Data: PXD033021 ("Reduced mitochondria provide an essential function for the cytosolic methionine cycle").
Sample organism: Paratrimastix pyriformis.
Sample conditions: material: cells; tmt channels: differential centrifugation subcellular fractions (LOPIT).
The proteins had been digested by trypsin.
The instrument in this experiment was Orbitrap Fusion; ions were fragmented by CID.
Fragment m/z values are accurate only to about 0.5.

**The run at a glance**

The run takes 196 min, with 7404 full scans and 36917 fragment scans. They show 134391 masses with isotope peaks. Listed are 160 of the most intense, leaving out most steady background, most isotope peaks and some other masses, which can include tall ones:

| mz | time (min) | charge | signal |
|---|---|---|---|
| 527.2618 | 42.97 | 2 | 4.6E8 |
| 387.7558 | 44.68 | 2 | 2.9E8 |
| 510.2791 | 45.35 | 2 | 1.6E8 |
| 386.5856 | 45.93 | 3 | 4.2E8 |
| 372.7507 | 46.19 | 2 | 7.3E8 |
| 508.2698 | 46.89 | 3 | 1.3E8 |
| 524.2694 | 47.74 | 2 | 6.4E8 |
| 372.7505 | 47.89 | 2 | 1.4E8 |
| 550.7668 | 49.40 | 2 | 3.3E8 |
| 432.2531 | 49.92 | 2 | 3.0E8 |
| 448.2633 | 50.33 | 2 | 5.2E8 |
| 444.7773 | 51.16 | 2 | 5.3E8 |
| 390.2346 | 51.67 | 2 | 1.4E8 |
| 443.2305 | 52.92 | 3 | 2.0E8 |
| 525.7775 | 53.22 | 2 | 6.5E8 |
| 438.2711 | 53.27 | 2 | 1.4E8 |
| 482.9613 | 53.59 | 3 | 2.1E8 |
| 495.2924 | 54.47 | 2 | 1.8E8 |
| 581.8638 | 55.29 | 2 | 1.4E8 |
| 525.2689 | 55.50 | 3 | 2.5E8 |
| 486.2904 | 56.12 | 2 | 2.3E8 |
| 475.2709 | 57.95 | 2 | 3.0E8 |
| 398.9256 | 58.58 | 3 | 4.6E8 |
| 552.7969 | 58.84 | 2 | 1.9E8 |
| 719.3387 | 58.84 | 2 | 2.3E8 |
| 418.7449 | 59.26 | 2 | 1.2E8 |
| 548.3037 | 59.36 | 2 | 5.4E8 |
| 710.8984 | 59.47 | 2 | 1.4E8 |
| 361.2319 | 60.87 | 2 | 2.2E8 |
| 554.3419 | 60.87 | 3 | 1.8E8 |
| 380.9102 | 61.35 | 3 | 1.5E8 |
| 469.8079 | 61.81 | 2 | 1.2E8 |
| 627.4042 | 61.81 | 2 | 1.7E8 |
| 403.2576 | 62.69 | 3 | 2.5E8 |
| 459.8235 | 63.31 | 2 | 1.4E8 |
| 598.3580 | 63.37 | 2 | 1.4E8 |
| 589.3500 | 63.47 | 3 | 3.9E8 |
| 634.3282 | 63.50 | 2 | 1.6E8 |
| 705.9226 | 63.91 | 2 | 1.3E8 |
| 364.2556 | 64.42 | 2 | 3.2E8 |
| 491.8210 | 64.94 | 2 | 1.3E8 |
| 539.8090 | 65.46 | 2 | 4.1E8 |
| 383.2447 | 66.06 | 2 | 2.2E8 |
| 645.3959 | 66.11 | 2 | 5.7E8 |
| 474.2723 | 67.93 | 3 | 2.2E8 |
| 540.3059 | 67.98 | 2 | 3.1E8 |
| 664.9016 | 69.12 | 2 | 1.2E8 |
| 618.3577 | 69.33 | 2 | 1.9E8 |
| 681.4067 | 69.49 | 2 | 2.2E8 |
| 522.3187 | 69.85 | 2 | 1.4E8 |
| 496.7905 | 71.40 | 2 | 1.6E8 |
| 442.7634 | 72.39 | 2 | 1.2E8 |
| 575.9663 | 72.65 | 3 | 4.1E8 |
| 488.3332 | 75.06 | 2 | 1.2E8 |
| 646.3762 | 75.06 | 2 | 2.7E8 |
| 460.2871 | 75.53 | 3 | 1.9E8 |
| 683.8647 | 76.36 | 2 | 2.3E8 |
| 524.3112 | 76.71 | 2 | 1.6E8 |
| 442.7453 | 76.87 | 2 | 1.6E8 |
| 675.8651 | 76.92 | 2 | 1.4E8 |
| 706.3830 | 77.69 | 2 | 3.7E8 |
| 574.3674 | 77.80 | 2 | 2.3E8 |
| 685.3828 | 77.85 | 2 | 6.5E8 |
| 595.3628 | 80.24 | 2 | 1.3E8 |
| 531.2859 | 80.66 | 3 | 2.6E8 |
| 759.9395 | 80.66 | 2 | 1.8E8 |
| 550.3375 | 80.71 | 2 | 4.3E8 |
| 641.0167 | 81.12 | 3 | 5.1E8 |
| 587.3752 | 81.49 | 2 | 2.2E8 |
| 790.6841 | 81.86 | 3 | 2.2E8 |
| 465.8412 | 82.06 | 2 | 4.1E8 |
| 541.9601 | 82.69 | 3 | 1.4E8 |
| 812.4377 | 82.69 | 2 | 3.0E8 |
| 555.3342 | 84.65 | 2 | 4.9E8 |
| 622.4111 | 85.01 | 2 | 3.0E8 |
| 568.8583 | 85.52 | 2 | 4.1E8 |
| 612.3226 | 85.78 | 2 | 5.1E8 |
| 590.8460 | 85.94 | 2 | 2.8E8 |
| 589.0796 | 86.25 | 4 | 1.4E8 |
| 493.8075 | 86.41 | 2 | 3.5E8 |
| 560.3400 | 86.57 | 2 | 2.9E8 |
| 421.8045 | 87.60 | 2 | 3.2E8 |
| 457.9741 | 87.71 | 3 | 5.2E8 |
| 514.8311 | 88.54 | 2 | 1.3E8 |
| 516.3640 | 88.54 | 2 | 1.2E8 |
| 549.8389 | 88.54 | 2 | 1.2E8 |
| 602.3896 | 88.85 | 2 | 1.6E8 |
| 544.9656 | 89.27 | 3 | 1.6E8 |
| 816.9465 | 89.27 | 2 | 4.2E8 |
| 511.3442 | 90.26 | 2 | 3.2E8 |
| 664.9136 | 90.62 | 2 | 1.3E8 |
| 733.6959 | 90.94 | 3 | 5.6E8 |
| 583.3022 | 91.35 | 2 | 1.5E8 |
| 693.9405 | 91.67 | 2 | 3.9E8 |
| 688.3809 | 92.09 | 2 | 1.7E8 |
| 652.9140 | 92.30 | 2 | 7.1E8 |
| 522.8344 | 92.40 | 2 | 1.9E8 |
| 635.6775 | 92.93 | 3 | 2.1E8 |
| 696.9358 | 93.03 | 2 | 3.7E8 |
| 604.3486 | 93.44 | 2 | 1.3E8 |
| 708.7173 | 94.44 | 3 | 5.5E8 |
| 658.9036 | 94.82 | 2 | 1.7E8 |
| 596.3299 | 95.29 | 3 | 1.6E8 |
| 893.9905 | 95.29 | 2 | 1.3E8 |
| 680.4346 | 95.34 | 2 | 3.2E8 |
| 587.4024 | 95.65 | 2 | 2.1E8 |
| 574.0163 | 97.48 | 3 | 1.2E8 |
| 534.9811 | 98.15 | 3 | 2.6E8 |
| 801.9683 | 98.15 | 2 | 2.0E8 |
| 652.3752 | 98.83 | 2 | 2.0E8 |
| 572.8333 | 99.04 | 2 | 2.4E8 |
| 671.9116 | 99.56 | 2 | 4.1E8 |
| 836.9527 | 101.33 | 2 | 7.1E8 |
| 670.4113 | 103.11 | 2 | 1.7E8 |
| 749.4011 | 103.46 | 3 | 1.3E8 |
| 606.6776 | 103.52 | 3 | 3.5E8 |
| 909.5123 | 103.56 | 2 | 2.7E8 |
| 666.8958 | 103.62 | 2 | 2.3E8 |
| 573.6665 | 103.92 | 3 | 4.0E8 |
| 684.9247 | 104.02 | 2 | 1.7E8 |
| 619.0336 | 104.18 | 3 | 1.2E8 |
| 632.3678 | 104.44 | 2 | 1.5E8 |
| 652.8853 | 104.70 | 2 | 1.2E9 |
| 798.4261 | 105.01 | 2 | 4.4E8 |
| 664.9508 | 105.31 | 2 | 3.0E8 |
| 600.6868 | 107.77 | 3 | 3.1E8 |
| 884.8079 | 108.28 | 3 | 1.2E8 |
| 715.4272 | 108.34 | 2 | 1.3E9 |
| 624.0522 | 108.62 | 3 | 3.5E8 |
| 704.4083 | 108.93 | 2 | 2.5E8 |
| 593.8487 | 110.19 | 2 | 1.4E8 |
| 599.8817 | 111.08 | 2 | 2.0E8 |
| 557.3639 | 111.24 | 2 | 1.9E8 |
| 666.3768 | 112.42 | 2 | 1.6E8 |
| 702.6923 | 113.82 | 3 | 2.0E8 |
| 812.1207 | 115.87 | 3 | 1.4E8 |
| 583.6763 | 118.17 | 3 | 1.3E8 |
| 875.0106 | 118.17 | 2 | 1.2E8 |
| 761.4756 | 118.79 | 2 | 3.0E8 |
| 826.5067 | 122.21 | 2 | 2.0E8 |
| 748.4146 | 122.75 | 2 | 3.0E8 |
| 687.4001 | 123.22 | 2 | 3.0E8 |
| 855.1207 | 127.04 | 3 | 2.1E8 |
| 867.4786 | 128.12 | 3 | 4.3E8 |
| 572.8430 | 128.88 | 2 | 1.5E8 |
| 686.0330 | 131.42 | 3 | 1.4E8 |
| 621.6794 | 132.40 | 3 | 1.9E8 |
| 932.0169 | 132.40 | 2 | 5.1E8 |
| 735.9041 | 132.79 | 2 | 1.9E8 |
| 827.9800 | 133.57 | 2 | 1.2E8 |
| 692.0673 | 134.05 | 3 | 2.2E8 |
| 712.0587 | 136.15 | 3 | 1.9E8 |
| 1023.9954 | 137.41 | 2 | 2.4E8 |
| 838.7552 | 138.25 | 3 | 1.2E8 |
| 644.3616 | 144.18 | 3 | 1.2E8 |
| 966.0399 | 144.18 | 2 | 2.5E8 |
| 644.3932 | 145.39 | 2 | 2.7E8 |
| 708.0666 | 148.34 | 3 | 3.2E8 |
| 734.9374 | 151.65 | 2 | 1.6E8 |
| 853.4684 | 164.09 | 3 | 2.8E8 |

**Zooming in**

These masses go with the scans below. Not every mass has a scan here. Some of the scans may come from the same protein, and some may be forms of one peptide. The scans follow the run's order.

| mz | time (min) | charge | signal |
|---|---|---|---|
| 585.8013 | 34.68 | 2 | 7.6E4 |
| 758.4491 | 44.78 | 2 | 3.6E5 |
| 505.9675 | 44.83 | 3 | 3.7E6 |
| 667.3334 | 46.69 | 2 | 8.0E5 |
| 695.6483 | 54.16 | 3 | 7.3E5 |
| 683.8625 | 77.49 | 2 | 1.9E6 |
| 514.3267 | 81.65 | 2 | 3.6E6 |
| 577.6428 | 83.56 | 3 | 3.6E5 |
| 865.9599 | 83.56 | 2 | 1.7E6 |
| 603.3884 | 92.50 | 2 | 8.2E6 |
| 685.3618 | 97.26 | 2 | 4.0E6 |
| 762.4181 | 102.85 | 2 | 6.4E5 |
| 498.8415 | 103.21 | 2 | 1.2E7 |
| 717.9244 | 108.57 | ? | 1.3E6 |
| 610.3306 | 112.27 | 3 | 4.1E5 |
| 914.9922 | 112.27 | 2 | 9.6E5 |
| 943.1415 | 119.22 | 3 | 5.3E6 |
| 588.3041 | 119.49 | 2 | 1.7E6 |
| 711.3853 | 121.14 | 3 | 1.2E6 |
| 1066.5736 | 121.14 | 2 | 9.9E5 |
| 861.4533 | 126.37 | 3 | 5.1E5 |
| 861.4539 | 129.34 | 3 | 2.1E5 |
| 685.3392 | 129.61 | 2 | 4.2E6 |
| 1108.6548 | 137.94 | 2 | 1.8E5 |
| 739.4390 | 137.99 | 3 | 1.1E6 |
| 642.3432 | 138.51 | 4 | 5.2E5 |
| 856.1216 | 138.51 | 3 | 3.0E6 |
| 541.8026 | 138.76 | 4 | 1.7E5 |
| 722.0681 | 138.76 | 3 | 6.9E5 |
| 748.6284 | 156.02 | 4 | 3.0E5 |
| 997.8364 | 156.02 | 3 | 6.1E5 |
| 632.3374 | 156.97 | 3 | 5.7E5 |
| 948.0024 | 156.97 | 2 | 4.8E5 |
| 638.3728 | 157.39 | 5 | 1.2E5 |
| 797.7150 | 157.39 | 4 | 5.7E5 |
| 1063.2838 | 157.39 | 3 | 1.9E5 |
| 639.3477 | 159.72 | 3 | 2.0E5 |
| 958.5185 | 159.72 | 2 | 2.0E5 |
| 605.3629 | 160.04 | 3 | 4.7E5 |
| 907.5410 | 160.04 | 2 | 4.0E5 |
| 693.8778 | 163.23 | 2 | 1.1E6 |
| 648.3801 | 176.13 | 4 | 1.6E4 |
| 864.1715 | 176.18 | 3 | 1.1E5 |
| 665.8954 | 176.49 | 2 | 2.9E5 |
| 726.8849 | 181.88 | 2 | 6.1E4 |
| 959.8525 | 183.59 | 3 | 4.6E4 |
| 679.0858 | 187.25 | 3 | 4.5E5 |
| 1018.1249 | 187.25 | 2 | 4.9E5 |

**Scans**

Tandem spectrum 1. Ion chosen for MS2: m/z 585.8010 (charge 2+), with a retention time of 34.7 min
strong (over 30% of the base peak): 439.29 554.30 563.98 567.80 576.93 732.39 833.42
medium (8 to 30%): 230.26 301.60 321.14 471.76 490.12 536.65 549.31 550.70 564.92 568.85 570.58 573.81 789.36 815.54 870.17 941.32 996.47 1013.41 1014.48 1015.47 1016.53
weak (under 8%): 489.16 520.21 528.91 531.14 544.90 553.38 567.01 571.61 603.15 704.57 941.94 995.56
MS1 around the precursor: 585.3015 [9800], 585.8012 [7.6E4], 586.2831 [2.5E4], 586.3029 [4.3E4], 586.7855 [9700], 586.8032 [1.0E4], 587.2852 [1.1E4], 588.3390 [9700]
Suggested sequence: (tmt)-ASTNETYR
Confidence in the match: 99%
Source protein: START domain-containing protein (PAPYR_13393, A0ABQ8U3T0)
Peak annotations:
prec-H2O++	576.93
b5	732.39
y3	439.29
b6	833.42
y7	870.17
b7	996.47
y2-NH3	321.14
b6-H2O	815.54
b4	603.15
b3	489.16

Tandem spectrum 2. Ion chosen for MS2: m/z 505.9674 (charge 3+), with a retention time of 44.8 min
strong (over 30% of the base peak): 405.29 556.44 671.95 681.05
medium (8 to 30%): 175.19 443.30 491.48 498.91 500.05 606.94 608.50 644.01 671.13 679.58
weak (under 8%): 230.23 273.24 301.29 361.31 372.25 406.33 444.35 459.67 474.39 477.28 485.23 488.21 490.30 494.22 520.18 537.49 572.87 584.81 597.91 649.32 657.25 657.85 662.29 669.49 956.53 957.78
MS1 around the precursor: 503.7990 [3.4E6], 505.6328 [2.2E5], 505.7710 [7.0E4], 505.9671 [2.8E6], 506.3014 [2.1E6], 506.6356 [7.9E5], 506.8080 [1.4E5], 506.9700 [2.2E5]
Suggested sequence: (tmt)-AAAPVK(tmt)DTER
Confidence in the match: 99%
Source protein: HECT E3 ubiquitin ligase (PAPYR_11101, A0ABQ8U8Q8)
Peak annotations:
b7++	556.44
y3	405.29
b6++	498.91
b3	443.30
y1	175.19
b8++	606.94
y9++	608.50
y7++	537.49
y3 isotope	406.33
b2	372.25
b1	301.29
y8++	572.87
y4	520.18
b3 isotope	444.35

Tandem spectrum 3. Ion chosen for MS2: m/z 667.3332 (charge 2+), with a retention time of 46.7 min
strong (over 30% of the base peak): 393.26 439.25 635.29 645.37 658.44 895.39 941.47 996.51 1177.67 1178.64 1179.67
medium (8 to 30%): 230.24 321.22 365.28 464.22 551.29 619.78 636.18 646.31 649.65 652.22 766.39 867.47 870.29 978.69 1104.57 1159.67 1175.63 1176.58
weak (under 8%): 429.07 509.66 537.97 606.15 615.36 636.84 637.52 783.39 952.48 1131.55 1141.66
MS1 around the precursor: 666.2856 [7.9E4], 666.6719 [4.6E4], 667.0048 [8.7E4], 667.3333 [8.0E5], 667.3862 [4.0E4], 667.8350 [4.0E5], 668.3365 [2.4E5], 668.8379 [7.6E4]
Relative to scan 1, the neutral mass is about 163.06 Da heavier. Recurring here: that scan's y3 and y7. Moved by the same mass: scan 1's b3 to 652.22 (b4 here), b4 to 766.39 (b5 here), b5 to 895.39 (b6 here), b6 to 996.51 (b7 here), b7 to 1159.67 (b8 here).
Suggested sequence: (tmt)-YASTNETYR
Confidence in the match: 99%
Source protein: START domain-containing protein (PAPYR_13393, A0ABQ8U3T0)
Peak annotations:
prec-H2O++	658.44
b6	895.39
y8	941.47
y3	439.25
b1	393.26
b7	996.51
y7	870.29
b8	1159.67
b2	464.22
b5	766.39
a1	365.28
b3	551.29
b4	652.22
a6	867.47
y2-NH3	321.22
y6	783.39
b8-H2O	1141.66
a8	1131.55

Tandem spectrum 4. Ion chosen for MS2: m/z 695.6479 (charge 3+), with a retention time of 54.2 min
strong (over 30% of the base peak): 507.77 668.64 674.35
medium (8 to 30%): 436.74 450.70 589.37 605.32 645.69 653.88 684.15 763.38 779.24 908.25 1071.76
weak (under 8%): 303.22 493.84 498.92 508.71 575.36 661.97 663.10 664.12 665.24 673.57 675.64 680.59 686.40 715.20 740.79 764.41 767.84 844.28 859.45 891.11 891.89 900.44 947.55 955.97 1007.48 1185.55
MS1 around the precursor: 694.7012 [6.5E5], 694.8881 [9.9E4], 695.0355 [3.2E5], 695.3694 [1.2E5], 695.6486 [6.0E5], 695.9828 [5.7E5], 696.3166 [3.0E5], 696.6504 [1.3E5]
Suggested sequence: (tmt)-VFETGHNYENNM(ox)NDR
Confidence in the match: 99%
Source protein: HECT E3 ubiquitin ligase (PAPYR_11101, A0ABQ8U8Q8)
Peak annotations:
b7++	507.77
b5	763.38
b8++	589.37
b6++	450.70
b9++	653.88
b3	605.32
y7	908.25
y6	779.24
b14++	955.97
y9	1185.55
y12++	740.79
y10++	661.97
b6	900.44
y5	665.24
b7-H2O++	498.92
b5 isotope	764.41
b11++	767.84

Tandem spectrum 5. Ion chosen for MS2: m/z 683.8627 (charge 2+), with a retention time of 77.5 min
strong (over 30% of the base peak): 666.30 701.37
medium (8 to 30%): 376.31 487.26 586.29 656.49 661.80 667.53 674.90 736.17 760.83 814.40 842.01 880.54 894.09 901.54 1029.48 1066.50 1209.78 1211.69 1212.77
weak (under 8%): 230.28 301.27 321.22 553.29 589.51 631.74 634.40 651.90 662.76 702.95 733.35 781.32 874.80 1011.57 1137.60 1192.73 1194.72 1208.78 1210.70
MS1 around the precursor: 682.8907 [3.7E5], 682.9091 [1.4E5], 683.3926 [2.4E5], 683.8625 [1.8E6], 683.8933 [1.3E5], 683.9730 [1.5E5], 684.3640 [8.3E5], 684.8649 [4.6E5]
Suggested sequence: (tmt)-AGEVDLSQYR
Confidence in the match: 99%
Source protein: Brix domain (PAPYR_10526, A0ABQ8U9Y7)
Peak annotations:
y5	666.30
b5	701.37
prec-H2O++	674.90
b3	487.26
y7	880.54
y9	1066.50
b8	1029.48
b6	814.40
b4	586.29
b7	901.54
b9	1192.73
y6	781.32
b1	301.27
y4	553.29
b8-H2O	1011.57
y2-NH3	321.22

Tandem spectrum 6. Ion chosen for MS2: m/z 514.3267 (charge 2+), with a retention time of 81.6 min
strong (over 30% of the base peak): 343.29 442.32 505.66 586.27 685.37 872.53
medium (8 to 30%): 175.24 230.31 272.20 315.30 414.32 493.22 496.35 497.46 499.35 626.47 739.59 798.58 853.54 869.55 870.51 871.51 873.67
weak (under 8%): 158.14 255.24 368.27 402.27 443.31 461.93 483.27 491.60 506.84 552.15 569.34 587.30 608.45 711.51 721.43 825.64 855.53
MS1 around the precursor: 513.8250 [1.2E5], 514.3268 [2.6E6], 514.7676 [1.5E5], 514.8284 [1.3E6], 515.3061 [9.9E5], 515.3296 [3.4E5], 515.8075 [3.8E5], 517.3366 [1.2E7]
Suggested sequence: (tmt)-LVPSLNR
Confidence in the match: 80%
Other candidates: something else, 20%
Source protein: HECT E3 ubiquitin ligase (PAPYR_11101, A0ABQ8U8Q8), if the peptide is right
Peak annotations:
prec-H2O++	505.66
b2	442.32
y5	586.27
y6	685.37
b1	343.29
b6	853.54
b5	739.59
b4	626.47
a1	315.30
y1	175.24
a2	414.32
y2-NH3	272.20
y5-NH3	569.34
b4-H2O	608.45
a5	711.51
y5 isotope	587.30
b5-H2O	721.43
y1-NH3	158.14
b2 isotope	443.31
a6	825.64
y3	402.27

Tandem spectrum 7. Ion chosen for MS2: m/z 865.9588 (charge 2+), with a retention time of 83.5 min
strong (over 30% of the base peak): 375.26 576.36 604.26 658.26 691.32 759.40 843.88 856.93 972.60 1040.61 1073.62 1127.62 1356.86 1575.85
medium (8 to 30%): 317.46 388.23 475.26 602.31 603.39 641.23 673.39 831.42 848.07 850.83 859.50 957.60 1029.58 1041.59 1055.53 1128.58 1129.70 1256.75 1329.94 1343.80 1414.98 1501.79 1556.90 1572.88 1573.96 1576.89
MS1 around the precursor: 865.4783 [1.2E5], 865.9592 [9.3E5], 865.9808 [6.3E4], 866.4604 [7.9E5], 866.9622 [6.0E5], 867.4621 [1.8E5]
Suggested sequence: (tmt)-SASESPALTPADLSR
Confidence in the match: 99%
Source protein: HECT E3 ubiquitin ligase (PAPYR_11101, A0ABQ8U8Q8)
Peak annotations:
prec-H2O++	856.93
b5	691.32
y10	1040.61
b4	604.26
y11	1127.62
b12	1356.86
b9	1073.62
y3	375.26
b8	972.60
y6	658.26
y7	759.40
a4	576.36
y13	1343.80
y11 isotope	1128.58
b9-H2O	1055.53
b3	475.26
b2	388.23
y12	1256.75
a7	831.42
y10 isotope	1041.59
b5-H2O	673.39
b7	859.50
b14	1556.90

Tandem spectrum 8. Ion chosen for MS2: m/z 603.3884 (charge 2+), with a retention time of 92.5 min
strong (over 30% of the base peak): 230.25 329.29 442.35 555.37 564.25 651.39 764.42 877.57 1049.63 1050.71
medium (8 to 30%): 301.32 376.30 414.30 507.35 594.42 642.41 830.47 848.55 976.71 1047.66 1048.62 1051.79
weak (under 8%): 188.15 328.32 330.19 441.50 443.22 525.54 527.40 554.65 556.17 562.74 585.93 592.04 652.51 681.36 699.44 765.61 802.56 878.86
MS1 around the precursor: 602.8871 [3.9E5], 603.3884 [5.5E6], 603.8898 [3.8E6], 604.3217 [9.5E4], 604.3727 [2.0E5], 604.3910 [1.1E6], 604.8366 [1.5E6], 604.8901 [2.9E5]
Suggested sequence: (tmt)-VIISGMK(tmt)
Confidence in the match: 99%
Source protein: START domain-containing protein (PAPYR_13393, A0ABQ8U3T0)
Peak annotations:
y6	877.57
y5	764.42
y4	651.39
b2	442.35
b1	329.29
b3	555.37
y3	564.25
b4	642.41
a1	301.32
y1	376.30
prec-H2O++	594.42
b6	830.47
y2	507.35
a2	414.30
b5	699.44
y4 isotope	652.51
a3	527.40
y5 isotope	765.61
b2 isotope	443.22
b5-H2O	681.36
a6	802.56

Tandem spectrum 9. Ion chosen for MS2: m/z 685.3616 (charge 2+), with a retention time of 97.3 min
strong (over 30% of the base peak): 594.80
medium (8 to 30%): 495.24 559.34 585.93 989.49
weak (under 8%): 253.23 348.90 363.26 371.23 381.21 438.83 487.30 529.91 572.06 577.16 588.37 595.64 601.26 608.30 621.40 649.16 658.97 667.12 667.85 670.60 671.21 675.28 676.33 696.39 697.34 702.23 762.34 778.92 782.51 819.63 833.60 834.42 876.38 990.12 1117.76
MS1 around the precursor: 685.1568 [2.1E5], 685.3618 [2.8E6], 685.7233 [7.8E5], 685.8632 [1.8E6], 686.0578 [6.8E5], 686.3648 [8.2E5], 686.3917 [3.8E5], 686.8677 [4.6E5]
Suggested sequence: (tmt)-GSLTSSGGLQAY
Confidence in the match: 99%
Source protein: HECT E3 ubiquitin ligase (PAPYR_11101, A0ABQ8U8Q8)
Peak annotations:
b9	989.49
prec-H2O++	676.33
b4	588.37
b10	1117.76
b5	675.28
b8	876.38
y3	381.21
b3	487.30
b6	762.34
y2	253.23
b7	819.63
y6	608.30
y3-H2O	363.26

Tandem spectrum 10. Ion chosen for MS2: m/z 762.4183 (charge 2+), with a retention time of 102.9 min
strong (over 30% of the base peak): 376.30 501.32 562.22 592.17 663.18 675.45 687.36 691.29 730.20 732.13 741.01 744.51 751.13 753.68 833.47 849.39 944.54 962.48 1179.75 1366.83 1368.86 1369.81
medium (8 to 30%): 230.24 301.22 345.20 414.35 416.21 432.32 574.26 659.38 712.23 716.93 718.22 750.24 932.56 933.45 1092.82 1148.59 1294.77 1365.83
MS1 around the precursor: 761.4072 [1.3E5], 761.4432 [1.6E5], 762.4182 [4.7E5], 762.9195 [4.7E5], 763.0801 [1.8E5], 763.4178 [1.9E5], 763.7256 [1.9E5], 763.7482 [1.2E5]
Suggested sequence: (tmt)-DSC(cam)VASLWK(tmt)
Confidence in the match: 99%
Source protein: HECT E3 ubiquitin ligase (PAPYR_11101, A0ABQ8U8Q8)
Peak annotations:
prec-H2O++	753.68
y2	562.22
b4	691.29
y1	376.30
y5	833.47
b6	849.39
b7	962.48
y8	1179.75
b3	592.17
y3	675.45
b1	345.20
b2-H2O	414.35
y6	932.56
b8	1148.59
b2	432.32
y6 isotope	933.45
b3-H2O	574.26

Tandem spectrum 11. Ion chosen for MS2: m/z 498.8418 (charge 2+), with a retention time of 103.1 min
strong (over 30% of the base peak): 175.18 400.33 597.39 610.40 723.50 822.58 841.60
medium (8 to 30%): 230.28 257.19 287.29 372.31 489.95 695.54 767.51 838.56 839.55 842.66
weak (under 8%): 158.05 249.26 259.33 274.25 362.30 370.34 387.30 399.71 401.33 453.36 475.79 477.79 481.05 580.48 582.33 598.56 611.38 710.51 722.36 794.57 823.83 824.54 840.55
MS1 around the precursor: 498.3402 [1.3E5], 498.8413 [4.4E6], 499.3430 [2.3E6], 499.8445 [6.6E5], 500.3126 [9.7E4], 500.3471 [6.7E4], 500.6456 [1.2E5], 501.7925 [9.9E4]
Suggested sequence: (tmt)-GLPLLVR
Confidence in the match: 85%
Other candidates: something else, 15%
Source protein: HECT E3 ubiquitin ligase (PAPYR_11101, A0ABQ8U8Q8)
Peak annotations:
b5	723.50
b4	610.40
b6	822.58
y5	597.39
b2	400.33
y1	175.18
prec-H2O++	489.95
a2	372.31
y2-NH3	257.19
b1	287.29
a5	695.54
y3-NH3	370.34
y6	710.51
y1-NH3	158.05
a6	794.57
y2	274.25
b4 isotope	611.38
y5-NH3	580.48
b2 isotope	401.33
y5 isotope	598.56
y3	387.30
a1	259.33

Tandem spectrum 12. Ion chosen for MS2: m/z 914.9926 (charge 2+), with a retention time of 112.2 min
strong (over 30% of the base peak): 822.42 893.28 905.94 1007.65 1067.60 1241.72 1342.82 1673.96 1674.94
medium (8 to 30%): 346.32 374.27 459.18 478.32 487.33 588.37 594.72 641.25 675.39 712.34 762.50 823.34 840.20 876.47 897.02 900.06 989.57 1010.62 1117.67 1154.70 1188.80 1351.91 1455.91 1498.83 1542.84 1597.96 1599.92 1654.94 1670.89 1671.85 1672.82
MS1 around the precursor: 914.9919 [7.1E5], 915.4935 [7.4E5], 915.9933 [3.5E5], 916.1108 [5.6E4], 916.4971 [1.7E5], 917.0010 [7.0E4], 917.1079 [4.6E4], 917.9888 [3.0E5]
Against scan 9, the neutral mass is about 459.26 Da heavier. Shared peaks include scan 9's b3, b4, b5, b6, b8, b9 and b10. Shifted by that mass: scan 9's y2 to 712.34 (y6 here), y6 to 1067.60 (y10 here).
Suggested sequence: (tmt)-GSLTSSGGLQAYFVGR
Confidence in the match: 99%
Source protein: HECT E3 ubiquitin ligase (PAPYR_11101, A0ABQ8U8Q8)
Peak annotations:
y7-H2O	822.42
prec-H2O++	905.94
y13	1342.82
y12	1241.72
y10	1067.60
b9	989.57
b8	876.47
b3	487.33
b10	1117.67
b4	588.37
b11	1188.80
b12	1351.91
y11	1154.70
y14	1455.91
b2	374.27
b5	675.39
b6	762.50
y5	641.25
y4	478.32
y7-H2O isotope	823.34
y15	1542.84
y6	712.34
b14	1597.96
y9	1010.62
b13	1498.83
b15	1654.94
a2	346.32

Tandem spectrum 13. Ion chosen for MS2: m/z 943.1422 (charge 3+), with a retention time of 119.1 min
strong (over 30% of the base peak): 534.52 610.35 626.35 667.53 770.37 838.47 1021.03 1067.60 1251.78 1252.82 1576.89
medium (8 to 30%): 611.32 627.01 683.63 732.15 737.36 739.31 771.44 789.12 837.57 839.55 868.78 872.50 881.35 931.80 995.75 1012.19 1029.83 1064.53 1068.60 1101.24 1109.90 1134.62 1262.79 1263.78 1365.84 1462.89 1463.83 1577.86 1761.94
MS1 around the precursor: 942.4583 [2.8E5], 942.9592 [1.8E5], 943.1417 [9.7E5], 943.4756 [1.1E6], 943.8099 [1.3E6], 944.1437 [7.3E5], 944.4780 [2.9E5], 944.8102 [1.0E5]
Suggested sequence: (tmt)-SFC(cam)LTPQAQAENPSPSIC(cam)PPQLR
Confidence in the match: 90%
Source protein: HECT E3 ubiquitin ligase (PAPYR_11101, A0ABQ8U8Q8)
Peak annotations:
b5	838.47
y6	770.37
y5	610.35
y11	1251.78
y9	1067.60
y9++	534.52
y11 isotope	1252.82
b10++	667.53
b12	1576.89
y11++	626.35
b12 isotope	1577.86
y6 isotope	771.44
y5 isotope	611.32
b5 isotope	839.55
y9 isotope	1068.60
b11	1462.89
y18++	995.75
b9	1262.79
b4	737.36
b18++	1109.90
b11 isotope	1463.83
y12++	683.63
b13++	837.57
b12++	789.12
b11++	732.15
b14++	881.35
b17++	1029.83
b8	1134.62
b9 isotope	1263.78
y12	1365.84

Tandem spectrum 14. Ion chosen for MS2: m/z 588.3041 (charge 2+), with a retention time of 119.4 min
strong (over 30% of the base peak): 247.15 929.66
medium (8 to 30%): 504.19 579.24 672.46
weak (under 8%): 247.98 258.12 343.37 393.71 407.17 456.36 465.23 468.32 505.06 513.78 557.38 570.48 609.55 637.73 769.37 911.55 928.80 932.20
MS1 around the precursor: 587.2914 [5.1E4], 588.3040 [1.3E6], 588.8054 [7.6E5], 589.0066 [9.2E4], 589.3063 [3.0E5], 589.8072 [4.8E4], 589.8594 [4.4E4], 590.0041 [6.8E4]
Suggested sequence: (tmt)-LLESPC(cam)PM
Confidence in the match: 99%
Source protein: HECT E3 ubiquitin ligase (PAPYR_11101, A0ABQ8U8Q8)
Peak annotations:
b6	929.66
y2	247.15
b4	672.46
y4	504.19
prec-H2O++	579.24
b2	456.36
y3	407.17
a3	557.38
y4 isotope	505.06
b6-H2O	911.55

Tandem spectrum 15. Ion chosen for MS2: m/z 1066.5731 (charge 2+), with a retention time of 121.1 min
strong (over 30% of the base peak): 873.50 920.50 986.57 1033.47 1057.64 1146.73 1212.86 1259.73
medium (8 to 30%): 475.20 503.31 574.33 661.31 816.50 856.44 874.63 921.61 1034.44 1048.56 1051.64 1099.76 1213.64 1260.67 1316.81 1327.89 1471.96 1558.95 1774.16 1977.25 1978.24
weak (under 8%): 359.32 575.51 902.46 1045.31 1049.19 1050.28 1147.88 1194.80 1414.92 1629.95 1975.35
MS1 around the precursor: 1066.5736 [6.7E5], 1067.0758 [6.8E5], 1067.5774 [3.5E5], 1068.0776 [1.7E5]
Suggested sequence: (tmt)-EGSASGSDLILGPGSLSLSR
Confidence in the match: 99%
Source protein: HECT E3 ubiquitin ligase (PAPYR_11101, A0ABQ8U8Q8)
Peak annotations:
b8	920.50
y12	1212.86
y9	873.50
b11	1259.73
b10	1146.73
y10	986.57
b9	1033.47
prec-H2O++	1057.64
y8	816.50
b12	1316.81
y19	1774.16
y16	1558.95
b3	503.31
y15	1471.96
y11	1099.76
y9 isotope	874.63
b9 isotope	1034.44
b5	661.31
b8 isotope	921.61
y13	1327.89
b4	574.33
y9-NH3	856.44
b11 isotope	1260.67
b8-H2O	902.46
b1	359.32
b10 isotope	1147.88
y12-H2O	1194.80
y14	1414.92
y17	1629.95

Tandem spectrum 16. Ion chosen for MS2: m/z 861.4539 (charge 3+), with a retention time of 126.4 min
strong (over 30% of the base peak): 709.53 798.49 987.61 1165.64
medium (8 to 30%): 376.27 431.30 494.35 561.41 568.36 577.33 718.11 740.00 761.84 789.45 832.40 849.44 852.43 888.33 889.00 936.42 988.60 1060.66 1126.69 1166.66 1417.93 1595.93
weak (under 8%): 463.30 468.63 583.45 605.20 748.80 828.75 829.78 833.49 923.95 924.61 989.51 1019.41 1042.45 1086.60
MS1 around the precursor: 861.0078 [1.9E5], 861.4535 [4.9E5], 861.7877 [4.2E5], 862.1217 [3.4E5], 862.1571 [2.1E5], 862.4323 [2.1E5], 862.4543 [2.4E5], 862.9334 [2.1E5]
Suggested sequence: (tmt)-M(ox)TVPMMTQPSFVPADQLSK(tmt)
Confidence in the match: 45%
Other candidates: (tmt)-MTVPMM(ox)TQPSFVPADQLSK(tmt), 40%; (tmt)-MTVPM(ox)MTQPSFVPADQLSK(tmt), 5%
Source protein: HECT E3 ubiquitin ligase (PAPYR_11101, A0ABQ8U8Q8)
Peak annotations under the best match:
y7	987.61
b12++	798.49
b8	1165.64
y11++	709.53
b11-H2O++	740.00
y7++	494.35
y7 isotope	988.60
b12-H2O++	789.45
b8 isotope	1166.66
y11	1417.93
b12	1595.93
y1	376.27
b3	577.33
b6	936.42
b17++	1060.66
y2	463.30
b8++	583.45
y8	1086.60
b11++	748.80
b7-H2O	1019.41

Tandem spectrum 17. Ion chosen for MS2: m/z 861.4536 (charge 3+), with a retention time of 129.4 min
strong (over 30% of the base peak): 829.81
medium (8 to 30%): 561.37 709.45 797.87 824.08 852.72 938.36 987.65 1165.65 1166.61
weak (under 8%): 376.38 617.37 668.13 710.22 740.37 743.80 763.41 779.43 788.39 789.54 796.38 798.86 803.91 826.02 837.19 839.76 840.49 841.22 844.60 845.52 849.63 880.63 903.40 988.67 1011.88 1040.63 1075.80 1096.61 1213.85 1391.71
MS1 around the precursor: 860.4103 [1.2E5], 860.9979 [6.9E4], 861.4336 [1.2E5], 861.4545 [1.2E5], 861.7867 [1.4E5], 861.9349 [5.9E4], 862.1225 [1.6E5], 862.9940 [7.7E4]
Suggested sequence: (tmt)-MTVPMM(ox)TQPSFVPADQLSK(tmt)
Confidence in the match: 65%
Other candidates: (tmt)-MTVPM(ox)MTQPSFVPADQLSK(tmt), 20%; (tmt)-M(ox)TVPMMTQPSFVPADQLSK(tmt), 5%
Source protein: HECT E3 ubiquitin ligase (PAPYR_11101, A0ABQ8U8Q8)
Peak annotations under the best match:
y7	987.65
y11++	709.45
b8	1165.65
b8 isotope	1166.61
b3	561.37
y13++	824.08
y7 isotope	988.67
y16++	1011.88
y1	376.38
y9++	617.37

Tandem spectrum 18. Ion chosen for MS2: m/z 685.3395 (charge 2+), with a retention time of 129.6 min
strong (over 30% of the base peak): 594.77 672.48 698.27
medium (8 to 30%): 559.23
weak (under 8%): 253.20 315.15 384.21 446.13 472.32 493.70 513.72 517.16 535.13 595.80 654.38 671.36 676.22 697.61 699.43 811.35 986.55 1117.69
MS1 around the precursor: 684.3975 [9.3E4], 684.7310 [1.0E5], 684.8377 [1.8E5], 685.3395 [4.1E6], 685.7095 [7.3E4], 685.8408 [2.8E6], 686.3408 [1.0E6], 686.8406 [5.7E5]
Suggested sequence: (tmt)-EISIPGC(cam)MAY
Confidence in the match: 99%
Source protein: HECT E3 ubiquitin ligase (PAPYR_11101, A0ABQ8U8Q8)
Peak annotations:
b4	672.48
y6	698.27
b3	559.23
y6 isotope	699.43
b4-H2O	654.38
b8	1117.69
b7	986.55
prec-H2O++	676.22
b2	472.32
y2	253.20
y7	811.35
y3	384.21

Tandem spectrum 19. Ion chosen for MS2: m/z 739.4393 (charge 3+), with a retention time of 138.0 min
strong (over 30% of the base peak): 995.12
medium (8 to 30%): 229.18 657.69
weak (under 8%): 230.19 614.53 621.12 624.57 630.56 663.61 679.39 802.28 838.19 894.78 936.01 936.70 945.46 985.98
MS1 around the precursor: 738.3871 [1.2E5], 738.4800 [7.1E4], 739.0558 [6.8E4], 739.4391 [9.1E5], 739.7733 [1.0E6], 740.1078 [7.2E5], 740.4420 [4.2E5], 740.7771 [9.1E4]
Suggested sequence: (tmt)-LLGTPPPAPQRPGYLTVPL
Confidence in the match: 90%
Source protein: HECT E3 ubiquitin ligase (PAPYR_11101, A0ABQ8U8Q8)
Peak annotations:
y2	229.18
b16++	945.46
b4	614.53
y15++	802.28

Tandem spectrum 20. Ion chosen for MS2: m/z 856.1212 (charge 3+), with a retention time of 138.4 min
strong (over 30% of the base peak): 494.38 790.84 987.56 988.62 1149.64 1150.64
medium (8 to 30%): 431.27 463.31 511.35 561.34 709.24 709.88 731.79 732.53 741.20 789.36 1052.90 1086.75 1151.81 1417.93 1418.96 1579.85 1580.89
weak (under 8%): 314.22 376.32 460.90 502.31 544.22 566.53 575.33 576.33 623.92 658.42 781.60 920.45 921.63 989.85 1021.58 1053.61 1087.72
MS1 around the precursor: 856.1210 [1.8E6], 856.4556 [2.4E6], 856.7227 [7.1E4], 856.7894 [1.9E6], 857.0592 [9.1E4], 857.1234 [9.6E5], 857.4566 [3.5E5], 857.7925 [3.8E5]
Suggested sequence: (tmt)-MTVPMMTQPSFVPADQLSK(tmt)
Confidence in the match: 99%
Source protein: HECT E3 ubiquitin ligase (PAPYR_11101, A0ABQ8U8Q8)
Peak annotations:
b12++	790.84
y7	987.56
b8	1149.64
y7 isotope	988.62
y7++	494.38
b8 isotope	1150.64
y11++	709.88
b3	561.34
b11-H2O++	731.79
y11	1417.93
y2	463.31
b11++	741.20
b5	789.36
b12 isotope	1580.89
y8	1086.75
b17++ or y17++	1052.90
b7++	511.35
b12	1579.85
y11 isotope	1418.96
b6	920.45
y8 isotope	1087.72
y3	576.33
b6++	460.90
b8++	575.33
b9++	623.92
b12-H2O++	781.60
b7	1021.58
y1	376.32
b6 isotope	921.63
b4	658.42

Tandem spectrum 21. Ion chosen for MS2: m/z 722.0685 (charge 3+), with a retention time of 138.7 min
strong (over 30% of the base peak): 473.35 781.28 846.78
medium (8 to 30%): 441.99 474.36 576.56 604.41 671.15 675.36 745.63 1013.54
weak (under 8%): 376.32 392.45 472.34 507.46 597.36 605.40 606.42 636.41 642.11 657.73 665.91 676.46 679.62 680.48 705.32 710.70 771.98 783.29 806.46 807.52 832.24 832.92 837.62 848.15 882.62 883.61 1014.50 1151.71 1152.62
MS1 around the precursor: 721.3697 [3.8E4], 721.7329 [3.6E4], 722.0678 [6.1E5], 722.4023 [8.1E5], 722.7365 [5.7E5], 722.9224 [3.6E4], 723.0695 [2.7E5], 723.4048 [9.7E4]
Suggested sequence: (tmt)-GHLVFVMPTFMAMPK(tmt)
Confidence in the match: 99%
Source protein: HECT E3 ubiquitin ligase (PAPYR_11101, A0ABQ8U8Q8)
Peak annotations:
b12++	781.28
b13++	846.78
y2	473.35
b11++	745.63
y2 isotope	474.36
y3	604.41
b10-H2O++	671.15
y4	675.36
y8++	576.56
b6++	441.99
b7	1013.54
y5	806.46
b7++	507.46
b7 isotope	1014.50
b5++	392.45
y4 isotope	676.46
y8	1151.71
y3 isotope	605.40
b6	882.62
b9-H2O++	597.36
y8 isotope	1152.62
y9++	642.11
y1	376.32
y5 isotope	807.52
b4	636.41
b6 isotope	883.61

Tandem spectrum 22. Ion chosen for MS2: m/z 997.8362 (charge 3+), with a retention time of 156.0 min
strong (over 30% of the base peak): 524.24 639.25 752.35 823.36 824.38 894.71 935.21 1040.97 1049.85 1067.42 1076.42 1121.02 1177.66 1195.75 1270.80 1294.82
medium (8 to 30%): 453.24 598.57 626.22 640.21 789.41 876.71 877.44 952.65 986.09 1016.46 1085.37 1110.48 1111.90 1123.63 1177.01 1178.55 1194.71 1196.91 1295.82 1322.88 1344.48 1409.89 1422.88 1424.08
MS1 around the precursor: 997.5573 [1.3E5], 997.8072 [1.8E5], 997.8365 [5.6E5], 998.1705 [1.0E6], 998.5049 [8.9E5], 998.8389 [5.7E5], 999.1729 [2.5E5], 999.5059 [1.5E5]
Suggested sequence: (tmt)-ALVLYYNEVQSC(cam)QAQTAALDAFMR
Confidence in the match: 99%
Source protein: HECT E3 ubiquitin ligase (PAPYR_11101, A0ABQ8U8Q8)
Peak annotations:
b14++	935.21
y5	639.25
b18++	1121.02
y7	823.36
b16++	1049.85
y4	524.24
b9	1294.82
y6	752.35
b8	1195.75
y8	894.71
y7 isotope	824.38
b10	1422.88
y10	1123.63
b5	789.41
y8-NH3	877.44
b4	626.22
y3	453.24
b9 isotope	1295.82
y5 isotope	640.21
b6	952.65
b19++	1177.01
b8 isotope	1196.91
y11	1194.71
b17++	1085.37
y12	1322.88

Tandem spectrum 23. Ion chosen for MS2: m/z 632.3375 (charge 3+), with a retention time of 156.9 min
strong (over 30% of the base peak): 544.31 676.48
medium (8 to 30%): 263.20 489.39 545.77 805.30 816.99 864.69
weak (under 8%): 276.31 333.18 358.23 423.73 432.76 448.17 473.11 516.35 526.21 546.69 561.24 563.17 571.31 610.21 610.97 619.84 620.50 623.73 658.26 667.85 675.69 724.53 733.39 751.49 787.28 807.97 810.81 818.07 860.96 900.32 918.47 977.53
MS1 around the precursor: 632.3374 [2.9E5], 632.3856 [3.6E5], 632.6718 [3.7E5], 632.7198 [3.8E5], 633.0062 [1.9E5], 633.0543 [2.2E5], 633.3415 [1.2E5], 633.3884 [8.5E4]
Suggested sequence: (tmt)-FDATSILLEDLDGTR
Confidence in the match: 99%
Source protein: DNA polymerase alpha subunit B (PAPYR_1453, A0ABQ8UTE1)
Peak annotations:
y6	676.48
y5-NH3	544.31
b7++	489.39
b8++	545.77
y7	805.30
b11++	724.53
y4	448.17
y8	918.47
b7	977.53
b14++	860.96
y3	333.18
b10++	667.85
y5	561.24
b3	563.17

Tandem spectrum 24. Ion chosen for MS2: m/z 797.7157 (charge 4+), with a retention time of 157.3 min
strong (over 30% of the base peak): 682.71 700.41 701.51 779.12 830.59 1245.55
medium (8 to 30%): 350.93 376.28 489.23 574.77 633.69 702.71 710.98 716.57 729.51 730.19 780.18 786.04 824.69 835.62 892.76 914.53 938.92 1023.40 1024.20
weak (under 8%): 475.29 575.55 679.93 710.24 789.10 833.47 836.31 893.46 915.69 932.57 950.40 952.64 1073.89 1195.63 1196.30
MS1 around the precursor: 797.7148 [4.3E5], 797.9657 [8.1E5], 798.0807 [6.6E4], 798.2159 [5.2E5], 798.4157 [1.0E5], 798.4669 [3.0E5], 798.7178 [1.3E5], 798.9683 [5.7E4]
Suggested sequence: (tmt)-K(tmt)DFEVAPLVVLNNFTQDVPQVK(tmt)
Confidence in the match: 99%
Source protein: Brix domain (PAPYR_10526, A0ABQ8U9Y7)
Peak annotations:
y4	700.41
b7	1245.55
y4 isotope	701.51
b10++	779.12
b9++	729.51
y4++	350.93
b14++	1023.40
b11++	835.62
y1	376.28
b12++	892.76
b6++	574.77
y6	914.53
b15++	1073.89
y2	475.29
b17++	1195.63
b8++	679.93

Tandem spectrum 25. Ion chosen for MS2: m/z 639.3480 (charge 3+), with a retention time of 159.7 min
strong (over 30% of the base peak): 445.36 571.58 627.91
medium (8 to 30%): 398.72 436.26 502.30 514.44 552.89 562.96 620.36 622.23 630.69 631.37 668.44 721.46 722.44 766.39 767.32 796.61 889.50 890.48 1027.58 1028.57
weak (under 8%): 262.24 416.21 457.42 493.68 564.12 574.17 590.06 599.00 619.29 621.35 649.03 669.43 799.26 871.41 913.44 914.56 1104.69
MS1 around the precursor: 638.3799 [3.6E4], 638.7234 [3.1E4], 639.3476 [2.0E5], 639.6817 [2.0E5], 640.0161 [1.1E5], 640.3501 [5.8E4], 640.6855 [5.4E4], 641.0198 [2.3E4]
Suggested sequence: (tmt)-ELFFFNPATGFLQR
Confidence in the match: 99%
Source protein: HECT E3 ubiquitin ligase (PAPYR_11101, A0ABQ8U8Q8)
Peak annotations:
y8++	445.36
b7++	562.96
y5	620.36
b4	766.39
y8	889.50
b6	1027.58
b10-H2O++	668.44
y6	721.46
b4 isotope	767.32
y8 isotope	890.48
b6++	514.44
y8-H2O++	436.26
y9++	502.30
b5	913.44
b3	619.29
y5 isotope	621.35
y3	416.21
b9++	649.03

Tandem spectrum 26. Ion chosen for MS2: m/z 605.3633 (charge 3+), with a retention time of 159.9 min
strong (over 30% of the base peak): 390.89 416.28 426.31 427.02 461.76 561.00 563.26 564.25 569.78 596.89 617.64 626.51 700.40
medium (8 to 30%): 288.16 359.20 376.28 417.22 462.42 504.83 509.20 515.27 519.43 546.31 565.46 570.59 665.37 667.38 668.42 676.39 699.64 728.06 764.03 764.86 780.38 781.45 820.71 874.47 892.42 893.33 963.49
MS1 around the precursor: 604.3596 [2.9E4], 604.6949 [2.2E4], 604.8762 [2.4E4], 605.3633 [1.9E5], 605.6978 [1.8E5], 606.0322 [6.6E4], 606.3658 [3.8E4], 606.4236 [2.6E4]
Suggested sequence: (tmt)-LVGPAIAADTLFGALR
Confidence in the match: 99%
Source protein: HECT E3 ubiquitin ligase (PAPYR_11101, A0ABQ8U8Q8)
Peak annotations:
y5	563.26
b10-H2O++	561.00
b10++	569.78
b11++	626.51
y4	416.28
b6++	390.89
b12++	700.40
b8++	461.76
y5 isotope	564.25
b14++	764.03
y5-NH3	546.31
y6	676.39
b5	667.38
b9++	519.43
b6	780.38
b15++	820.71
y2	288.16
y3	359.20
y8	892.42
b5 isotope	668.42
y8-H2O	874.47
y9	963.49

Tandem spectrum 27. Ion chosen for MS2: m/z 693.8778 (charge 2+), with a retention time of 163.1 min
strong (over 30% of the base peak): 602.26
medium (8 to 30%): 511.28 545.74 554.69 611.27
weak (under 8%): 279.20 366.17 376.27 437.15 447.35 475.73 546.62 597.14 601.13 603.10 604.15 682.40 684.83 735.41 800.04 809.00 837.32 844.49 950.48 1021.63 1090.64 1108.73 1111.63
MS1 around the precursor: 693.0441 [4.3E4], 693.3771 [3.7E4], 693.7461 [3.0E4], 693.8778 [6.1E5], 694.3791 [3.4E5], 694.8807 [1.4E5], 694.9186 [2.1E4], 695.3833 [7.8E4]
Suggested sequence: (tmt)-TSAYNALASLF
Confidence in the match: 90%
Source protein: HECT E3 ubiquitin ligase (PAPYR_11101, A0ABQ8U8Q8)
Peak annotations:
b9-H2O	1090.64
prec-H2O++	684.83
b8	1021.63
b9	1108.73
b7	950.48
y2	279.20
y4	437.15
y3	366.17

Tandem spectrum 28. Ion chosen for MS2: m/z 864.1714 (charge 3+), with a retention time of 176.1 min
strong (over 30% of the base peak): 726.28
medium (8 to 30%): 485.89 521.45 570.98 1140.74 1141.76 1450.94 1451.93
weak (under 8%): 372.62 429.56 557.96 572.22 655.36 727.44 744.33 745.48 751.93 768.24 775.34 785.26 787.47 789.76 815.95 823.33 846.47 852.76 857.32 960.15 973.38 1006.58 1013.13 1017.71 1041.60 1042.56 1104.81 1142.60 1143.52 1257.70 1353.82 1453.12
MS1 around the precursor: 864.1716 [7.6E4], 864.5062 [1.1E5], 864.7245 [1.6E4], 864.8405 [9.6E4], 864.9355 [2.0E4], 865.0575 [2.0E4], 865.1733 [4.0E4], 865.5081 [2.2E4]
Suggested sequence: (tmt)-DINTAIIAVPPPAAGPAFLPFLR
Confidence in the match: 90%
Source protein: HECT E3 ubiquitin ligase (PAPYR_11101, A0ABQ8U8Q8)
Peak annotations:
y14++	726.28
b9++	570.98
b8++	521.45
b9	1140.74
b9 isotope	1141.76
y14	1450.94
b7++	485.89
b5	744.33
b6	857.32
y13	1353.82

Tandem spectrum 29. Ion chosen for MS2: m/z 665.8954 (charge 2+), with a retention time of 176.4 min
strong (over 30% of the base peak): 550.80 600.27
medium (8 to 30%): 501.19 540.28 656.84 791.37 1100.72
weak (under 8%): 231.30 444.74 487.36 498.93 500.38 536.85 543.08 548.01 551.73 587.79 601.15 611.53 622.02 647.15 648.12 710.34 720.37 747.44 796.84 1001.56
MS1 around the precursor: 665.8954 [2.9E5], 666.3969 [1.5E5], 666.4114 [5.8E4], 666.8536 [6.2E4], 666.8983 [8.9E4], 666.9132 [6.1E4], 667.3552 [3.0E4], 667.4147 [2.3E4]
Suggested sequence: (tmt)-DFEVAPLVVL
Confidence in the match: 99%
Source protein: Brix domain (PAPYR_10526, A0ABQ8U9Y7)
Peak annotations:
b8	1100.72
b5	791.37
prec-H2O++	656.84
y5	540.28
b7	1001.56
b4	720.37
y6	611.53
y2	231.30

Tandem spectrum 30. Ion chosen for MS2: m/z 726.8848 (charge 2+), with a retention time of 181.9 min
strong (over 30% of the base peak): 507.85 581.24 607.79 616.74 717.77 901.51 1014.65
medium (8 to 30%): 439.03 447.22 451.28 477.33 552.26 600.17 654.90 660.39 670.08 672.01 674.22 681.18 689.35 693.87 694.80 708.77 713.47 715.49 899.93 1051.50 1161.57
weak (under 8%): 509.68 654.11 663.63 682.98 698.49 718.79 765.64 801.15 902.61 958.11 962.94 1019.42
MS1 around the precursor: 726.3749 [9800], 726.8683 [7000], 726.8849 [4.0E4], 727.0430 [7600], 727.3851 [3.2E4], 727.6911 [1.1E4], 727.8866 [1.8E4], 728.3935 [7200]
Suggested sequence: (tmt)-VAEALGMLFADS
Confidence in the match: 99%
Source protein: HECT E3 ubiquitin ligase (PAPYR_11101, A0ABQ8U8Q8)
Peak annotations:
prec-H2O++	717.77
b7	901.51
b8	1014.65
y4	439.03
b9	1161.57
b5	713.47
y5	552.26
b4	600.17
b7 isotope	902.61

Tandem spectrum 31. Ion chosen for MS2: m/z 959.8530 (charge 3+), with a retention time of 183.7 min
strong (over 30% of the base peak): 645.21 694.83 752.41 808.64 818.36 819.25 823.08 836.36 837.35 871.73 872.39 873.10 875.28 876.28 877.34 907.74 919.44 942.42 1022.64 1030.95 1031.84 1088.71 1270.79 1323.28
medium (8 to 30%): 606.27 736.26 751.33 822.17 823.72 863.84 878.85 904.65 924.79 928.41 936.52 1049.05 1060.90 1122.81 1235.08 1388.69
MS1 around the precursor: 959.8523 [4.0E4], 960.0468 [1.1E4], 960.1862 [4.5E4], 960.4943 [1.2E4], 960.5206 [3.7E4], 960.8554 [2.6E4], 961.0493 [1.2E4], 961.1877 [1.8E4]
Suggested sequence: (tmt)-TFQEGTSPLVVLLGALM(ox)GPPNTSFR
Confidence in the match: 60%
Other candidates: something else, 40%
Source protein: HECT E3 ubiquitin ligase (PAPYR_11101, A0ABQ8U8Q8), if the peptide is right
Peak annotations:
y7	818.36
y9	1022.64
b18++	1030.95
b14++	836.36
b16-H2O++	919.44
y8	875.28
b15++	872.39
b3	606.27
y14-H2O++	736.26
b22++	1235.08
b12++	751.33
b11	1388.69
b16++	928.41

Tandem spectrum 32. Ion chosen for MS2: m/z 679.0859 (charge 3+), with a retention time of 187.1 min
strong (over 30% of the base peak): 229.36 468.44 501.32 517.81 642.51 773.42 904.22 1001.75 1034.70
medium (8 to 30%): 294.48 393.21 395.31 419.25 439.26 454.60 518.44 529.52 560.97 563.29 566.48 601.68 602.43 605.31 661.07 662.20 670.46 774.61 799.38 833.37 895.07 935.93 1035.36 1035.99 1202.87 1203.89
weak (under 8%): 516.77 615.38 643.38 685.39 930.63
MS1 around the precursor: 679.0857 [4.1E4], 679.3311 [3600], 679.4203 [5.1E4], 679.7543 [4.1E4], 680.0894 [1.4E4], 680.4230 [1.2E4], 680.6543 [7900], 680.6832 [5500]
Suggested sequence: (tmt)-LSVIPPVVPAPPAEPLPL
Confidence in the match: 90%
Source protein: HECT E3 ubiquitin ligase (PAPYR_11101, A0ABQ8U8Q8)
Peak annotations:
b8	1034.70
y2	229.36
b16++	904.22
y10	1001.75
b7++	468.44
b4	642.51
a3	501.32
b10	1202.87
y8	833.37
b9++	566.48
y4	439.26
b14++	799.38
b10 isotope	1203.89
b3	529.52
b16-H2O++	895.07
b4 isotope	643.38

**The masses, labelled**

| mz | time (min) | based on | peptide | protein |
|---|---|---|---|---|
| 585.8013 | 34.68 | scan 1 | (tmt)-ASTNETYR | START domain-containing protein (A0ABQ8U3T0) |
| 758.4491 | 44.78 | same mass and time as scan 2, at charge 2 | (tmt)-AAAPVK(tmt)DTER | HECT E3 ubiquitin ligase (A0ABQ8U8Q8) |
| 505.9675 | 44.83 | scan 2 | (tmt)-AAAPVK(tmt)DTER | HECT E3 ubiquitin ligase (A0ABQ8U8Q8) |
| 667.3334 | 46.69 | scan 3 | (tmt)-YASTNETYR | START domain-containing protein (A0ABQ8U3T0) |
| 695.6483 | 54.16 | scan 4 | (tmt)-VFETGHNYENNM(ox)NDR | HECT E3 ubiquitin ligase (A0ABQ8U8Q8) |
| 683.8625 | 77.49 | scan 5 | (tmt)-AGEVDLSQYR | Brix domain (A0ABQ8U9Y7) |
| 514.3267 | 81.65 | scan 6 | (tmt)-LVPSLNR (uncertain) | HECT E3 ubiquitin ligase (A0ABQ8U8Q8), if the peptide is right |
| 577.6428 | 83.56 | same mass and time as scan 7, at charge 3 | (tmt)-SASESPALTPADLSR | HECT E3 ubiquitin ligase (A0ABQ8U8Q8) |
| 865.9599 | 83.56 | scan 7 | (tmt)-SASESPALTPADLSR | HECT E3 ubiquitin ligase (A0ABQ8U8Q8) |
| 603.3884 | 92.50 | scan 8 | (tmt)-VIISGMK(tmt) | START domain-containing protein (A0ABQ8U3T0) |
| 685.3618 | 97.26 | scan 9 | (tmt)-GSLTSSGGLQAY | HECT E3 ubiquitin ligase (A0ABQ8U8Q8) |
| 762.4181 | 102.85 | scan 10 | (tmt)-DSC(cam)VASLWK(tmt) | HECT E3 ubiquitin ligase (A0ABQ8U8Q8) |
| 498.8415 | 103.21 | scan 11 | (tmt)-GLPLLVR | HECT E3 ubiquitin ligase (A0ABQ8U8Q8) |
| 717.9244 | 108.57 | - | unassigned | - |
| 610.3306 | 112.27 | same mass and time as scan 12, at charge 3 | (tmt)-GSLTSSGGLQAYFVGR | HECT E3 ubiquitin ligase (A0ABQ8U8Q8) |
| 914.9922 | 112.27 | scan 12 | (tmt)-GSLTSSGGLQAYFVGR | HECT E3 ubiquitin ligase (A0ABQ8U8Q8) |
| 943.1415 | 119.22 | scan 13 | (tmt)-SFC(cam)LTPQAQAENPSPSIC(cam)PPQLR | HECT E3 ubiquitin ligase (A0ABQ8U8Q8) |
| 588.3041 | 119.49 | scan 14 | (tmt)-LLESPC(cam)PM | HECT E3 ubiquitin ligase (A0ABQ8U8Q8) |
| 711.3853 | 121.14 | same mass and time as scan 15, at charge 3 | (tmt)-EGSASGSDLILGPGSLSLSR | HECT E3 ubiquitin ligase (A0ABQ8U8Q8) |
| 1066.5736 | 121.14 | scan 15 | (tmt)-EGSASGSDLILGPGSLSLSR | HECT E3 ubiquitin ligase (A0ABQ8U8Q8) |
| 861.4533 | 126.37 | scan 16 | (tmt)-M(ox)TVPMMTQPSFVPADQLSK(tmt) (site uncertain) | HECT E3 ubiquitin ligase (A0ABQ8U8Q8) |
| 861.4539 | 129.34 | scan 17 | (tmt)-MTVPMM(ox)TQPSFVPADQLSK(tmt) (site uncertain) | HECT E3 ubiquitin ligase (A0ABQ8U8Q8) |
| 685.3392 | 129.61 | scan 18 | (tmt)-EISIPGC(cam)MAY | HECT E3 ubiquitin ligase (A0ABQ8U8Q8) |
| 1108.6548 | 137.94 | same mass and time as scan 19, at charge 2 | (tmt)-LLGTPPPAPQRPGYLTVPL | HECT E3 ubiquitin ligase (A0ABQ8U8Q8) |
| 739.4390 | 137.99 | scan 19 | (tmt)-LLGTPPPAPQRPGYLTVPL | HECT E3 ubiquitin ligase (A0ABQ8U8Q8) |
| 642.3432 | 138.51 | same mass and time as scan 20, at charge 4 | (tmt)-MTVPMMTQPSFVPADQLSK(tmt) | HECT E3 ubiquitin ligase (A0ABQ8U8Q8) |
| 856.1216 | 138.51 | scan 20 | (tmt)-MTVPMMTQPSFVPADQLSK(tmt) | HECT E3 ubiquitin ligase (A0ABQ8U8Q8) |
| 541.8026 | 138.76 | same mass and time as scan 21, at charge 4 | (tmt)-GHLVFVMPTFMAMPK(tmt) | HECT E3 ubiquitin ligase (A0ABQ8U8Q8) |
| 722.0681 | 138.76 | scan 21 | (tmt)-GHLVFVMPTFMAMPK(tmt) | HECT E3 ubiquitin ligase (A0ABQ8U8Q8) |
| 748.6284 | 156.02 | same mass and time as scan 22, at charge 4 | (tmt)-ALVLYYNEVQSC(cam)QAQTAALDAFMR | HECT E3 ubiquitin ligase (A0ABQ8U8Q8) |
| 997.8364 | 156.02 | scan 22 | (tmt)-ALVLYYNEVQSC(cam)QAQTAALDAFMR | HECT E3 ubiquitin ligase (A0ABQ8U8Q8) |
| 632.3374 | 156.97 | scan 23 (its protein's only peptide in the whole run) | (tmt)-FDATSILLEDLDGTR | DNA polymerase alpha subunit B (A0ABQ8UTE1) (rests on one peptide) |
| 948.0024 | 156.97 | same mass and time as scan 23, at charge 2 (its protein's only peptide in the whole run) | (tmt)-FDATSILLEDLDGTR | DNA polymerase alpha subunit B (A0ABQ8UTE1) (rests on one peptide) |
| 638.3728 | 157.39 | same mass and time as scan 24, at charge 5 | (tmt)-K(tmt)DFEVAPLVVLNNFTQDVPQVK(tmt) | Brix domain (A0ABQ8U9Y7) |
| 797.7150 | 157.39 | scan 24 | (tmt)-K(tmt)DFEVAPLVVLNNFTQDVPQVK(tmt) | Brix domain (A0ABQ8U9Y7) |
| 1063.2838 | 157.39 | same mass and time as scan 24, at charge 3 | (tmt)-K(tmt)DFEVAPLVVLNNFTQDVPQVK(tmt) | Brix domain (A0ABQ8U9Y7) |
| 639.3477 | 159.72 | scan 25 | (tmt)-ELFFFNPATGFLQR | HECT E3 ubiquitin ligase (A0ABQ8U8Q8) |
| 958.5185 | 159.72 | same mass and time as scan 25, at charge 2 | (tmt)-ELFFFNPATGFLQR | HECT E3 ubiquitin ligase (A0ABQ8U8Q8) |
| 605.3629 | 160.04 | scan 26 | (tmt)-LVGPAIAADTLFGALR | HECT E3 ubiquitin ligase (A0ABQ8U8Q8) |
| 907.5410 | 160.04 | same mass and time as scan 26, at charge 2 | (tmt)-LVGPAIAADTLFGALR | HECT E3 ubiquitin ligase (A0ABQ8U8Q8) |
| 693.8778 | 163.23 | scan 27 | (tmt)-TSAYNALASLF | HECT E3 ubiquitin ligase (A0ABQ8U8Q8) |
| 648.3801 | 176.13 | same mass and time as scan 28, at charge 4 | (tmt)-DINTAIIAVPPPAAGPAFLPFLR | HECT E3 ubiquitin ligase (A0ABQ8U8Q8) |
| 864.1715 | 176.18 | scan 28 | (tmt)-DINTAIIAVPPPAAGPAFLPFLR | HECT E3 ubiquitin ligase (A0ABQ8U8Q8) |
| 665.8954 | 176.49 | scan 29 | (tmt)-DFEVAPLVVL | Brix domain (A0ABQ8U9Y7) |
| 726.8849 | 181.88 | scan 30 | (tmt)-VAEALGMLFADS | HECT E3 ubiquitin ligase (A0ABQ8U8Q8) |
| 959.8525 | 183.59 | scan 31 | (tmt)-TFQEGTSPLVVLLGALM(ox)GPPNTSFR (uncertain) | HECT E3 ubiquitin ligase (A0ABQ8U8Q8), if the peptide is right |
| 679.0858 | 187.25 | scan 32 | (tmt)-LSVIPPVVPAPPAEPLPL | HECT E3 ubiquitin ligase (A0ABQ8U8Q8) |
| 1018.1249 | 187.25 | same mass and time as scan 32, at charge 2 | (tmt)-LSVIPPVVPAPPAEPLPL | HECT E3 ubiquitin ligase (A0ABQ8U8Q8) |

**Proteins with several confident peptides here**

- Scans 1, 3 and 8: 3 peptides of START domain-containing protein (PAPYR_13393, A0ABQ8U3T0). These scans cover residues 196-204 and 277-283 of its 311 residues.
- Scans 2, 4, 7, 9, 10, 11, 12, 13, 14, 15, 16, 17, 18, 19, 20, 21, 22, 25, 26, 27, 28, 30 and 32: 21 peptides of HECT E3 ubiquitin ligase (PAPYR_11101, A0ABQ8U8Q8). These scans cover residues 98-107, 242-249, 283-292, 376-394, 506-541, 551-561, 889-906, 1114-1125, 1143-1149, 1215-1223, 1302-1324, 1337-1350, 1354-1369, 1578-1592, 1748-1770, 2124-2172 and 2279-2302 of its 3582 residues. Scans 6 and 31 may belong here too.
- Scans 5, 24 and 29: 3 peptides of Brix domain (PAPYR_10526, A0ABQ8U9Y7). These scans cover residues 130-151 and 214-223 of its 232 residues.